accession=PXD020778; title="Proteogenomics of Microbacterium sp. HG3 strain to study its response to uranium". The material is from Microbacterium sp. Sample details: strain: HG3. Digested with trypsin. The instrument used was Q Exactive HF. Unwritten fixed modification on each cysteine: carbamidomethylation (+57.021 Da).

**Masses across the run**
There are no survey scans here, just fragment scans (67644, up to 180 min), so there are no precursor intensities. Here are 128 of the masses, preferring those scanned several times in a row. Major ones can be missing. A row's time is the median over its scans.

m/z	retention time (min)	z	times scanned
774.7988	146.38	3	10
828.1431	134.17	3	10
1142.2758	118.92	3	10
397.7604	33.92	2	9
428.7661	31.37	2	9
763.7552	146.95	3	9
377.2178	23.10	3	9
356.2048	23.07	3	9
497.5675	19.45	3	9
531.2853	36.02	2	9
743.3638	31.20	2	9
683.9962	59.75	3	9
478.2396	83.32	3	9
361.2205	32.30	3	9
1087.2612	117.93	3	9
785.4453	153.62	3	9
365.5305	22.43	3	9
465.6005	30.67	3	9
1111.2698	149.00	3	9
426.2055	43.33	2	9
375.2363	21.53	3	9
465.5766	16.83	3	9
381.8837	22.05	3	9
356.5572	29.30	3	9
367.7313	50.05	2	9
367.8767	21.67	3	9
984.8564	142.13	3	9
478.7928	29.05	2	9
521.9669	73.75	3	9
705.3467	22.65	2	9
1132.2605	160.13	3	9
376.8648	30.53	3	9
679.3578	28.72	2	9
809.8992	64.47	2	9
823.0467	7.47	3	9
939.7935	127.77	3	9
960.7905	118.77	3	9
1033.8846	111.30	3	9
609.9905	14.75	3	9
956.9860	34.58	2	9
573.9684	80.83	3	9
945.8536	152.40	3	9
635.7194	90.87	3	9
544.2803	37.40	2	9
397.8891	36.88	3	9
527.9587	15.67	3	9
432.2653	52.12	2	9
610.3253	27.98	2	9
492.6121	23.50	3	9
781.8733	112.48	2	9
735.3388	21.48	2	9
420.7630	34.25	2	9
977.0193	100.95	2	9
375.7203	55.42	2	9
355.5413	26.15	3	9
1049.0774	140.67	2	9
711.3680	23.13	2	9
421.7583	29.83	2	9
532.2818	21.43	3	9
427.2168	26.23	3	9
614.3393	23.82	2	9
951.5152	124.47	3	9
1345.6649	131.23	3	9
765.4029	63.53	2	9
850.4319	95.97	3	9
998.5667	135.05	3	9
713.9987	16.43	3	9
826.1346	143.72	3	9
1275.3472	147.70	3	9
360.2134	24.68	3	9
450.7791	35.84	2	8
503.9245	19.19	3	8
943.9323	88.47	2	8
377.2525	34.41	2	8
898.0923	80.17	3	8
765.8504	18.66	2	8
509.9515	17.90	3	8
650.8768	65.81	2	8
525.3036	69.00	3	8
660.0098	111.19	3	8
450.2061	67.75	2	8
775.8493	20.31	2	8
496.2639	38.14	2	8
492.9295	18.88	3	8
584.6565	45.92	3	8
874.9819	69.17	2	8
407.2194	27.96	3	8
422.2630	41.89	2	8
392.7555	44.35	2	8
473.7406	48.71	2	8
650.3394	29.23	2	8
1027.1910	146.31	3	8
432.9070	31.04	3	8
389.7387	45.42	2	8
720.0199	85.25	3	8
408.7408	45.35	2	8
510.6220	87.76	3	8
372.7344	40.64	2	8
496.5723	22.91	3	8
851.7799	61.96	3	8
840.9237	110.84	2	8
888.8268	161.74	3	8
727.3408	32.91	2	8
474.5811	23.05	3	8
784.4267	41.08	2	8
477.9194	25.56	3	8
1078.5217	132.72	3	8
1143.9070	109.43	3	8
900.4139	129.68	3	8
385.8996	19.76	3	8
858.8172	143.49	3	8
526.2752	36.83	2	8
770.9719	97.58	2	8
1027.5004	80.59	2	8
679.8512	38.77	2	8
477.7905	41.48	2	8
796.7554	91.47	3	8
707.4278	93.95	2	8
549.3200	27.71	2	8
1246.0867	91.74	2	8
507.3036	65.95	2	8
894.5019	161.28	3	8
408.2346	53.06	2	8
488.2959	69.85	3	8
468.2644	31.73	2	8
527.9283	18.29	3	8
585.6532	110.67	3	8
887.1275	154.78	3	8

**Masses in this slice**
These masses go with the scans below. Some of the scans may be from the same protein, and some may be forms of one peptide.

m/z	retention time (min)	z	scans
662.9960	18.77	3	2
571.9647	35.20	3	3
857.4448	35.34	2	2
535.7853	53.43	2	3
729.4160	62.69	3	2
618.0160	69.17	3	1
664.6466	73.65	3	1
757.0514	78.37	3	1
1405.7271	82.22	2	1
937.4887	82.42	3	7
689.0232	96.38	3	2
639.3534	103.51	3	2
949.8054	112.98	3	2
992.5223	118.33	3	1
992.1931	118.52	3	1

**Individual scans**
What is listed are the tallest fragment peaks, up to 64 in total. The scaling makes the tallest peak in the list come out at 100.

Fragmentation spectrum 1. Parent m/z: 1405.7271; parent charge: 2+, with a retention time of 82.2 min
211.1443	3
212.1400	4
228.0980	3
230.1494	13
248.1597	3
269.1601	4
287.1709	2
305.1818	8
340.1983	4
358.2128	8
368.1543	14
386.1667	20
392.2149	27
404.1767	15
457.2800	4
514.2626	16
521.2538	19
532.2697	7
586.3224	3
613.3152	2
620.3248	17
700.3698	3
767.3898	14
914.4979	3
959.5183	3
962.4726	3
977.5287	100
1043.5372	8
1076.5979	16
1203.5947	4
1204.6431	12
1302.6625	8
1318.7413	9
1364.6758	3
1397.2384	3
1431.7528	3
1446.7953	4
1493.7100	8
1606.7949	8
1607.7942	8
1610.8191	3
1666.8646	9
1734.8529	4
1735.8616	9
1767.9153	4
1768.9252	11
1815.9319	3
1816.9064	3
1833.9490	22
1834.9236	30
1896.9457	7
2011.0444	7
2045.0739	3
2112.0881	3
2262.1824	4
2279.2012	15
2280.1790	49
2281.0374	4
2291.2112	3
First choice: SSAGTKPATLETGYEIQVPLFVESGTK, 0.99
Fragment annotation: int. PL = 211.1443, b3-H2O = 228.0980, y2-H2O = 230.1494, y2 = 248.1597, y3-H2O = 287.1709, y3 = 305.1818, int. PLF = 358.2128, b5-H2O = 386.1667, y4 = 392.2149, b5 = 404.1767, int. VPLF = 457.2800, b6-H2O = 514.2626, y5 = 521.2538, b6 = 532.2697, int. PLFVE = 586.3224, int. PATLET = 613.3152, y6 = 620.3248, b8 = 700.3698, y7 = 767.3898, b10 = 914.4979, y9-H2O = 959.5183, y9 = 977.5287, b11 = 1043.5372, y10 = 1076.5979, y11 = 1204.6431, b14 = 1364.6758, y13 = 1446.7953, b15 = 1493.7100, b16 = 1606.7949, b16 iso1 = 1607.7942, y15 = 1666.8646, b17 = 1734.8529, y16 = 1767.9153, b18-H2O = 1815.9319, b18-NH3 = 1816.9064, b18 = 1833.9490, y17 = 1896.9457, y21-NH3 = 2262.1824, y21 = 2279.2012

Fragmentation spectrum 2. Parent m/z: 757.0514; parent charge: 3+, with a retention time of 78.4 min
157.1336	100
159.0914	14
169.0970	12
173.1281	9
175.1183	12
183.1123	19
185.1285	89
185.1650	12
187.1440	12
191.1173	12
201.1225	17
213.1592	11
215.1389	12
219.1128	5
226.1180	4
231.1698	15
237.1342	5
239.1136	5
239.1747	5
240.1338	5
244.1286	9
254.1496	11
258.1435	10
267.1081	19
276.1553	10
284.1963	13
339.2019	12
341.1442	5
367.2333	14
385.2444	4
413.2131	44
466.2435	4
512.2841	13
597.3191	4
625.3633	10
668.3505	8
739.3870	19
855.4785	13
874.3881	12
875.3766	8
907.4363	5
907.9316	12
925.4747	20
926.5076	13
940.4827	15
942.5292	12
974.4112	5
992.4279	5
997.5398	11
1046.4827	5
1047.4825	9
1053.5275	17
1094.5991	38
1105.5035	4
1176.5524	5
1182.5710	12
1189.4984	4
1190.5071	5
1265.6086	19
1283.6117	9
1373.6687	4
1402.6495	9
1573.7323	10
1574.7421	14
First choice: ALVTAPGWRDFDWEIVHEK, 0.99
Fragment annotation: a2 = 157.1336, imm W = 159.0914, int. AP = 169.0970, int. VT-CO = 173.1281, int. VT-H2O = 183.1123, b2 = 185.1285, int. LV-CO = 185.1650, int. VT = 201.1225, int. LV = 213.1592, int. APG = 226.1180, int. VH = 237.1342, int. HE-CO = 239.1136, y2-H2O = 258.1435, int. HE = 267.1081, y2 = 276.1553, b3 = 284.1963, b4-H2O = 367.2333, b4 = 385.2444, y3 = 413.2131, y4 = 512.2841, y5 = 625.3633, y14++ = 907.4363, y7 = 940.4827
Probable second peptide in the scan: FAQLHAAWQETLV, charge 2, m/z 757.40; its peaks: b2 = 219.1128, y2 = 231.1698, b6 = 668.3505, b7 = 739.3870, b9 = 1053.5275, b10 = 1182.5710, b11 = 1283.6117

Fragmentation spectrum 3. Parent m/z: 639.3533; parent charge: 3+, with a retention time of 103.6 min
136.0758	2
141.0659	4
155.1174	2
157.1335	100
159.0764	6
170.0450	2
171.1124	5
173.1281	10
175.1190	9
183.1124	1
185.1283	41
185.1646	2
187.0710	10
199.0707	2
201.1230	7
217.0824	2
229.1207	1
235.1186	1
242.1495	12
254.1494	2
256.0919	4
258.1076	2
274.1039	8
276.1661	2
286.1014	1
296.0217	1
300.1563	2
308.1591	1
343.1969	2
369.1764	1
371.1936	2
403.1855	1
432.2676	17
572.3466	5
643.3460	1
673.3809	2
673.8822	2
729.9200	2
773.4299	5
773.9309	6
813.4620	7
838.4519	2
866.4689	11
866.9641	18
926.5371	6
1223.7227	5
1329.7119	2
First choice: ALGESLSDTVLGLIDRTR, 0.99
Fragment annotation: a2 = 157.1335, int. GE-CO = 159.0764, int. LG = 171.1124, int. SL-CO = 173.1281, y1 = 175.1190, int. SL-H2O = 183.1124, b2 = 185.1283, int. GE = 187.0710, int. ES-H2O = 199.0707, int. SL = 201.1230, int. ES = 217.0824, b3 = 242.1495, int. GES-H2O = 256.0919, int. GES = 274.1039, y2 = 276.1661, int. LGE = 300.1563, a4 = 343.1969, b4 = 371.1936, int. SLSD = 403.1855, y3 = 432.2676, y10++ = 572.3466, y5-NH3 = 643.3460, y12++ = 673.3809, y12++ iso1 = 673.8822, y13++ = 729.9200, y14++ = 773.4299, y14++ iso1 = 773.9309, y7-NH3 = 813.4620, y16++ = 866.4689, y16++ iso1 = 866.9641, y8-NH3 = 926.5371

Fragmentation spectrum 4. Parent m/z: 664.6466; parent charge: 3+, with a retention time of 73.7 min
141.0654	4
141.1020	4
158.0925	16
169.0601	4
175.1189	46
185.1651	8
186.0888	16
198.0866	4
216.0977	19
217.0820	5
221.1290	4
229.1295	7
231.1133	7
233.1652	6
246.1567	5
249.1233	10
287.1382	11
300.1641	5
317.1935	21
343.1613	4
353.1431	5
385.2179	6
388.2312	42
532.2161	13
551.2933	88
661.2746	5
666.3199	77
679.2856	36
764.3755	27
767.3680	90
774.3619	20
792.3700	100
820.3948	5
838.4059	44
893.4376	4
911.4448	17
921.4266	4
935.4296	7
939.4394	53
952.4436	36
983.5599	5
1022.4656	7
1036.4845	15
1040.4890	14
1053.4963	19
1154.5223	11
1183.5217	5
First choice: EMRDFLFTNATDYAAAR, 0.99
Fragment annotation: y1-NH3 = 158.0925, y1 = 175.1189, int. NA = 186.0888, int. TN-H2O = 198.0866, int. TN = 216.0977, int. TD = 217.0820, int. FT-CO = 221.1290, y2-NH3 = 229.1295, int. FT-H2O = 231.1133, y2 = 246.1567, int. FT = 249.1233, y3-NH3 = 300.1641, y3 = 317.1935, y4 = 388.2312, b4 = 532.2161, y5 = 551.2933, b5-H2O = 661.2746, y6 = 666.3199, b5 = 679.2856, a6 = 764.3755, y7 = 767.3680, b6-H2O = 774.3619, b6 = 792.3700, y8-H2O = 820.3948, y8 = 838.4059, a7 = 911.4448, b7-H2O = 921.4266, y9-NH3 = 935.4296, b7 = 939.4394, y9 = 952.4436, b8 = 1040.4890, y10 = 1053.4963, b9 = 1154.5223

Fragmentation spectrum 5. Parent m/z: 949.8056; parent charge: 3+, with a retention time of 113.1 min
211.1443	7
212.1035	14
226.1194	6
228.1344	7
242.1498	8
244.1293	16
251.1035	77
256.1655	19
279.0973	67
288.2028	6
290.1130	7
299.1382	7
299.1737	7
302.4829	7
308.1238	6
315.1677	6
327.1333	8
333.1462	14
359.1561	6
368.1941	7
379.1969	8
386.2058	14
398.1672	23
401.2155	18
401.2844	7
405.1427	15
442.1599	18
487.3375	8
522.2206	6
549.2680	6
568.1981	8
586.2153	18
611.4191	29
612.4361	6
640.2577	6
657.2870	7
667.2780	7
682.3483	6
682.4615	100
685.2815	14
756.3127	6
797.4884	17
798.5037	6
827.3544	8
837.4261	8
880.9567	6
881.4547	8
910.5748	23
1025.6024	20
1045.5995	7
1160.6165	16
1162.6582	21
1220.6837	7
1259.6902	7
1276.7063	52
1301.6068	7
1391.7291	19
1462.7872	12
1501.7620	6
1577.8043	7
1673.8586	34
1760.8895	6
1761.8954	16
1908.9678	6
First choice: DYYSGVAALFSPNADGGHDLDAPILIR, 0.99
Fragment annotation: int. PI = 211.1443, int. PN = 212.1035, int. SGV-H2O = 226.1194, int. GVA = 228.1344, int. VAA = 242.1498, int. SGV = 244.1293, a2 = 251.1035, int. AAL = 256.1655, b2 = 279.0973, y2 = 288.2028, int. YSG-H2O = 290.1130, int. YY-CO = 299.1382, int. GVAA = 299.1737, int. YSG = 308.1238, int. SGVA = 315.1677, int. YY = 327.1333, int. PNAD = 398.1672, y3 = 401.2844, b3 = 442.1599, b5-H2O = 568.1981, b5 = 586.2153, y5 = 611.4191, a6 = 657.2870, b6-H2O = 667.2780, y6 = 682.4615, b6 = 685.2815, b7 = 756.3127, y7 = 797.4884, b8 = 827.3544, y16++ = 837.4261, y17++ = 880.9567, y17++ iso1 = 881.4547, y8 = 910.5748, y9 = 1025.6024, y10 = 1162.6582, y12-NH3 = 1259.6902, y12 = 1276.7063, y13 = 1391.7291, y16 = 1673.8586, y17 = 1760.8895

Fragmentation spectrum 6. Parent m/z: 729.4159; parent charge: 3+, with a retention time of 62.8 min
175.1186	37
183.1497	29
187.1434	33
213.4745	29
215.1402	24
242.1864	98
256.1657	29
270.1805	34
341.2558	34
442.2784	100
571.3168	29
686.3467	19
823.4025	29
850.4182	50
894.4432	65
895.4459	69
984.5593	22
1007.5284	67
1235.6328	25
First choice: LKVGLVGGQVDIIAHDEPGIR, 0.99
Source protein: DUF4097 domain-containing protein (F6W70_11815, A0AAD3X0Q0, Microbacterium maritypicum)
Fragment annotation: y1 = 175.1186, b2 = 242.1864, int. VGL = 270.1805, b3 = 341.2558, y4 = 442.2784, y5 = 571.3168, y6 = 686.3467, y7 = 823.4025, y8 = 894.4432, y8 iso1 = 895.4459, y9 = 1007.5284, y11 = 1235.6328

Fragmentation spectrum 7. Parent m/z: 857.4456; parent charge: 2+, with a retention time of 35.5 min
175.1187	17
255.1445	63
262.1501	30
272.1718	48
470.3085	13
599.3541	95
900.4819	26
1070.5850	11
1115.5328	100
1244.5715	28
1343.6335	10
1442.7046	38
First choice: ATGEREAVSVDEVVPR, 0.90
Fragment annotation: y1 = 175.1187, y2-NH3 = 255.1445, y2 = 272.1718, y4 = 470.3085, y5 = 599.3541, y8 = 900.4819, y10 = 1070.5850, b11 = 1115.5328, b12 = 1244.5715, b13 = 1343.6335, b14 = 1442.7046

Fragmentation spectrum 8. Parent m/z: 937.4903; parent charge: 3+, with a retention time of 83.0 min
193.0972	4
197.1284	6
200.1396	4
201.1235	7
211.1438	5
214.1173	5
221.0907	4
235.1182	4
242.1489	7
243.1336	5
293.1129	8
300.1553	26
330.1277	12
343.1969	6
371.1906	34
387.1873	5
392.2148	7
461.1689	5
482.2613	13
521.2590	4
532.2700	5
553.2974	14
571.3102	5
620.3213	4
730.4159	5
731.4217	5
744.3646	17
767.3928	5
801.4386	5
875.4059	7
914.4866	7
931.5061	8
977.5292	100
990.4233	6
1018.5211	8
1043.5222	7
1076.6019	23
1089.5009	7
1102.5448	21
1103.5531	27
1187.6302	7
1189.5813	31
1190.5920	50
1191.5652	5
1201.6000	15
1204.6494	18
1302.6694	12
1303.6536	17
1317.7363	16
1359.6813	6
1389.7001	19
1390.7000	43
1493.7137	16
Same neutral mass as scan 1, in a different charge state. Recurring here: scan 1's b15, y4, y5, y6, y7, y9, y10 and y11.
First choice: SSAGTKPATLETGYEIQVPLFVESGTK, 0.90
Fragment annotation: y4 = 392.2148, y5 = 521.2590, b6 = 532.2700, y6 = 620.3213, y7 = 767.3928, b10 = 914.4866, y9 = 977.5292, b11 = 1043.5222, y10 = 1076.6019, y11-NH3 = 1187.6302, b13 = 1201.6000, y11 = 1204.6494, y12 = 1317.7363, b15 = 1493.7137
Probable second peptide in the scan: ALDALSLSGDEATGANIVR, charge 2, m/z 936.99; its peaks: b3 = 300.1553, b4 = 371.1906, b6 = 571.3102, y7 = 730.4159, y11 = 1102.5448, y12 = 1189.5813, y14 = 1389.7001

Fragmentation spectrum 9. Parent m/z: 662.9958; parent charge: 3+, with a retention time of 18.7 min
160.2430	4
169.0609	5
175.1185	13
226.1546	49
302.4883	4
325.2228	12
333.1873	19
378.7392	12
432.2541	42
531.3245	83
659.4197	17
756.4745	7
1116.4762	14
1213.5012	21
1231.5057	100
First choice: EGEIVRDDSDDPKVVGTR, 0.90
Fragment annotation: b2-H2O = 169.0609, y1 = 175.1185, int. PK = 226.1546, int. PKV = 325.2228, y3 = 333.1873, y7++ = 378.7392, y4 = 432.2541, y5 = 531.3245, y6 = 659.4197, y7 = 756.4745, b10 = 1116.4762, b11-H2O = 1213.5012, b11 = 1231.5057

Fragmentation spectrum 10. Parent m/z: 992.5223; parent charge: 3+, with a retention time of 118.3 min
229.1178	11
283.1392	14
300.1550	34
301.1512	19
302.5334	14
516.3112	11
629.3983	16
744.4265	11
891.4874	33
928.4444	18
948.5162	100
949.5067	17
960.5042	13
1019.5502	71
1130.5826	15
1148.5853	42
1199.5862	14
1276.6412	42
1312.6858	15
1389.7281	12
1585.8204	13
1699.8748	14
First choice: GGSVIVDAADRSALTTALQEAGFDIEVLR as its M+1 isotope, 0.90
Fragment annotation: int. DI = 229.1178, b4-H2O = 283.1392, b4 = 301.1512, y4 = 516.3112, y5 = 629.3983, y6 = 744.4265, y7 = 891.4874, y8 = 948.5162, y9 = 1019.5502, y10-H2O = 1130.5826, y10 = 1148.5853, b13 = 1199.5862, y11 = 1276.6412, b14 = 1312.6858, y12 = 1389.7281, b17 = 1585.8204

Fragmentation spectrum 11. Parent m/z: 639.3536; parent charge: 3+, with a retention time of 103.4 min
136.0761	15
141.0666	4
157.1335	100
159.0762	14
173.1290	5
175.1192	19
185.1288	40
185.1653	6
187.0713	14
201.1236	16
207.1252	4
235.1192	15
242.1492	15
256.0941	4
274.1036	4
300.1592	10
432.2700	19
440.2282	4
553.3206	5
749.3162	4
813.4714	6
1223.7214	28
The same precursor as scan 3 and at about the same time. The peaks in common include that scan's b2, b3, y1 and y3.
First choice: ALGESLSDTVLGLIDRTR, 0.60; or something else, 0.40
Fragment annotation: a2 = 157.1335, int. GE-CO = 159.0762, int. SL-CO = 173.1290, y1 = 175.1192, b2 = 185.1288, int. GE = 187.0713, int. SL = 201.1236, b3 = 242.1492, int. GES-H2O = 256.0941, int. GES = 274.1036, y3 = 432.2700, y7-NH3 = 813.4714

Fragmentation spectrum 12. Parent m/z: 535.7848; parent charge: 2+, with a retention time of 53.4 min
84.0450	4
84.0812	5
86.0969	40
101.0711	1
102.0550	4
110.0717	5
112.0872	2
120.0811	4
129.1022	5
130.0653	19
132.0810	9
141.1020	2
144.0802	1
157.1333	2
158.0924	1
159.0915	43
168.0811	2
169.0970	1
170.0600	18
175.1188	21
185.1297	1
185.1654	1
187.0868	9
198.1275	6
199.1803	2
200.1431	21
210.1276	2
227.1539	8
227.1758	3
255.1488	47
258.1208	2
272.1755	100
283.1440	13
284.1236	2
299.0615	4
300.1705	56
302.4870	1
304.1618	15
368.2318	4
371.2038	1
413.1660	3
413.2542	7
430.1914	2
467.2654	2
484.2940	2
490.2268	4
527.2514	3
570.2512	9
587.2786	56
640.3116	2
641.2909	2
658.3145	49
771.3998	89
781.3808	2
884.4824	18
First choice: WLIAPGEER, 0.99
Source protein: DUF4097 domain-containing protein (F6W70_11815, A0AAD3X0Q0, Microbacterium maritypicum)
Fragment annotation: imm E-H2O = 84.0450, imm L/I = 86.0969, imm E = 102.0550, imm R-NH3 = 112.0872, int. AP-CO = 141.1020, int. IA-CO = 157.1333, y1-NH3 = 158.0924, imm W = 159.0915, int. AP = 169.0970, y1 = 175.1188, int. IA = 185.1297, int. LI-CO = 199.1803, int. LI = 227.1758, a2 = 272.1755, int. PGE = 284.1236, b2 = 300.1705, y2 = 304.1618, int. PGEE = 413.1660, b3 = 413.2542, b4 = 484.2940, y4 = 490.2268, y5-NH3 = 570.2512, y5 = 587.2786, y6-NH3 = 641.2909, y6 = 658.3145, y7 = 771.3998, y8 = 884.4824

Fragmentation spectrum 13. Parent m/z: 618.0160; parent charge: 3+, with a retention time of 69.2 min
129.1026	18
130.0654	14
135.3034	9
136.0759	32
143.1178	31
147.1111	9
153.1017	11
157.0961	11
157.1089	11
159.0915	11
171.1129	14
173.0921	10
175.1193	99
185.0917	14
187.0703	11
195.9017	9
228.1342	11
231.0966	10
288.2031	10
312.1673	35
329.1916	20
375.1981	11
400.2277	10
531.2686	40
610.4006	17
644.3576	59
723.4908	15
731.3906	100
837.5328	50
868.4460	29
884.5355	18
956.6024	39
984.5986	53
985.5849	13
First choice: RLLVGALNFHSLMAPGR, 0.99
Fragment annotation: int. VG-CO = 129.1026, int. VG = 157.0961, y1-H2O = 157.1089, y1 = 175.1193, int. LN = 228.1342, y3-NH3 = 312.1673, y3 = 329.1916, y4 = 400.2277, y5 = 531.2686, b6 = 610.4006, y6 = 644.3576, b7 = 723.4908, y7 = 731.3906, b8 = 837.5328, y8 = 868.4460, a9 = 956.6024, b9 = 984.5986

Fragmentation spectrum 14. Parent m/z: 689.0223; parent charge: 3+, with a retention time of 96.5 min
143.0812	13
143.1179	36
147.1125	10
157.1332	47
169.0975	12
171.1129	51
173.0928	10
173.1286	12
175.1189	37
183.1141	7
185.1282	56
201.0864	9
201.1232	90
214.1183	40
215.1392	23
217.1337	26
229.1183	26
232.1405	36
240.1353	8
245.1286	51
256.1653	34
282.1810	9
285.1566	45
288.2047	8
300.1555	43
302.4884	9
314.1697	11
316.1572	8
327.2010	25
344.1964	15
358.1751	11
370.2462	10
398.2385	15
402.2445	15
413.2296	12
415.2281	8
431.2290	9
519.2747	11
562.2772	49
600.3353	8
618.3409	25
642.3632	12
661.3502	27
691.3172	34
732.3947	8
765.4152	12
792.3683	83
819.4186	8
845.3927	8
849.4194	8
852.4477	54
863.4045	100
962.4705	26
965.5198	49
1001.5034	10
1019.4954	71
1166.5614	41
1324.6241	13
First choice: IAAAAPFVSAFGVATECGIGR, 0.99
Fragment annotation: int. AA = 143.0812, a2 = 157.1332, int. AP = 169.0975, int. AT = 173.0928, y1 = 175.1189, b2 = 185.1282, int. AAA = 214.1183, int. PF-CO = 217.1337, y2 = 232.1405, int. AAP = 240.1353, int. PF = 245.1286, b3 = 256.1653, int. AAAA = 285.1566, b4 = 327.2010, int. PFV = 344.1964, a5 = 370.2462, b5 = 398.2385, y4 = 402.2445, int. PFVS = 431.2290, y5 = 562.2772, b7 = 642.3632, y6 = 691.3172, y7 = 792.3683, y8-H2O = 845.3927, y8 = 863.4045, y9 = 962.4705, y10 = 1019.4954, y11 = 1166.5614, y13 = 1324.6241
Probable second peptide in the scan: VAELLSFVGLSDK, charge 2, m/z 689.39; its peaks: y1 = 147.1125, b2 = 171.1129, b3 = 300.1555, y5 = 519.2747, y6 = 618.3409, y7 = 765.4152, y8 = 852.4477

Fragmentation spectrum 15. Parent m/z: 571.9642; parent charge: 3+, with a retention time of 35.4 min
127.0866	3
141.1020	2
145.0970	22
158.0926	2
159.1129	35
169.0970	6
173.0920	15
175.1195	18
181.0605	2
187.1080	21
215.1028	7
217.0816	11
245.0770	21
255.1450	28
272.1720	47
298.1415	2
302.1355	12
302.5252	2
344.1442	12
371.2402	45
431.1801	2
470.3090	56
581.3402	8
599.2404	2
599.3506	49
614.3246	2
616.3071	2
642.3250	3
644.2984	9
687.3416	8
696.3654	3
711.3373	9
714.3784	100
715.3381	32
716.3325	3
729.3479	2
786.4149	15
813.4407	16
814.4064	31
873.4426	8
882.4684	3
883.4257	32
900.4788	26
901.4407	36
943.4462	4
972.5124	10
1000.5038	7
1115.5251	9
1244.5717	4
The same neutral mass as scan 7, at another charge and at about the same time. The peaks in common include that scan's b11, b12, y1, y2, y4, y5 and y8.
First choice: ATGEREAVSVDEVVPR, 0.99
Fragment annotation: a2 = 145.0970, y1-NH3 = 158.0926, int. VS-CO = 159.1129, int. VS-H2O = 169.0970, b2 = 173.0920, y1 = 175.1195, int. VS = 187.1080, int. VD = 215.1028, int. DE-CO = 217.0816, int. DE = 245.0770, y2-NH3 = 255.1450, y2 = 272.1720, int. SVD = 302.1355, int. VDE = 344.1442, y3 = 371.2402, int. SVDE = 431.1801, y4 = 470.3090, y5-H2O = 581.3402, y5 = 599.3506, a6 = 616.3071, b6 = 644.2984, a7 = 687.3416, y6-H2O = 696.3654, y6 = 714.3784, b7 = 715.3381, a8 = 786.4149, y7 = 813.4407, b8 = 814.4064, a9 = 873.4426, y8-H2O = 882.4684, b9-H2O = 883.4257, y8 = 900.4788, b9 = 901.4407, a10 = 972.5124, b10 = 1000.5038, b11 = 1115.5251, b12 = 1244.5717

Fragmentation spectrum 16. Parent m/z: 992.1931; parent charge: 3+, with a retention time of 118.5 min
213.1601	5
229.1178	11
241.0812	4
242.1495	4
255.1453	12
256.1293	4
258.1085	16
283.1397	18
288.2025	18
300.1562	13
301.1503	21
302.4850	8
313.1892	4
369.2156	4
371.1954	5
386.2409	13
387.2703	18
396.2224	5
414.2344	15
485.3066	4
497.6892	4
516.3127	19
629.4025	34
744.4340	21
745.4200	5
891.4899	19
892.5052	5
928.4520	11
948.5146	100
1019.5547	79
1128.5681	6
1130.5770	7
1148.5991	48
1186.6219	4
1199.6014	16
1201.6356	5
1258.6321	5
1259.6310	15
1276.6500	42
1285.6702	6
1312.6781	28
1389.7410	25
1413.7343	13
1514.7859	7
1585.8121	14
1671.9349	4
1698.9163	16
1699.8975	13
First choice: GGSVIVDAADRSALTTALQEAGFDIEVLR, 0.99
Fragment annotation: int. VI = 213.1601, int. DI = 229.1178, int. LQ = 242.1495, int. QE = 258.1085, b4-H2O = 283.1397, y2 = 288.2025, b4 = 301.1503, int. ALQ = 313.1892, int. LQE = 371.1954, a5 = 386.2409, y3 = 387.2703, b5-H2O = 396.2224, b5 = 414.2344, y4 = 516.3127, y5 = 629.4025, y6 = 744.4340, y7 = 891.4899, y8 = 948.5146, y9 = 1019.5547, b12 = 1128.5681, y10-H2O = 1130.5770, y10 = 1148.5991, b13 = 1199.6014, y11-H2O = 1258.6321, y11-NH3 = 1259.6310, y11 = 1276.6500, b14 = 1312.6781, y12 = 1389.7410, b15 = 1413.7343, b16 = 1514.7859, b17 = 1585.8121, b18 = 1698.9163

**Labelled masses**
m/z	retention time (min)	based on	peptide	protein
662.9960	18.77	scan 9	EGEIVRDDSDDPKVVGTR	-
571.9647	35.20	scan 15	ATGEREAVSVDEVVPR	-
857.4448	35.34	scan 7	ATGEREAVSVDEVVPR	-
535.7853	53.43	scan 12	WLIAPGEER	DUF4097 domain-containing protein (A0AAD3X0Q0)
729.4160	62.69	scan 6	LKVGLVGGQVDIIAHDEPGIR	DUF4097 domain-containing protein (A0AAD3X0Q0)
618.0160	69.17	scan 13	RLLVGALNFHSLMAPGR	-
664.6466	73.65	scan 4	EMRDFLFTNATDYAAAR	-
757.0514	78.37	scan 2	ALVTAPGWRDFDWEIVHEK	-
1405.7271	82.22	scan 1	SSAGTKPATLETGYEIQVPLFVESGTK	-
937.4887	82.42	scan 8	SSAGTKPATLETGYEIQVPLFVESGTK	-
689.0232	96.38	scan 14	IAAAAPFVSAFGVATECGIGR	-
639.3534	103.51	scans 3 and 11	ALGESLSDTVLGLIDRTR	-
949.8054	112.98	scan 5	DYYSGVAALFSPNADGGHDLDAPILIR	-
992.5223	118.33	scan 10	GGSVIVDAADRSALTTALQEAGFDIEVLR as its M+1 isotope	-
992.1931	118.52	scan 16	GGSVIVDAADRSALTTALQEAGFDIEVLR	-

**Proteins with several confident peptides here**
- Scans 6 and 12: 2 peptides of DUF4097 domain-containing protein (F6W70_11815, A0AAD3X0Q0, Microbacterium maritypicum). These scans cover residues 5-13 and 23-43 of its 279 residues.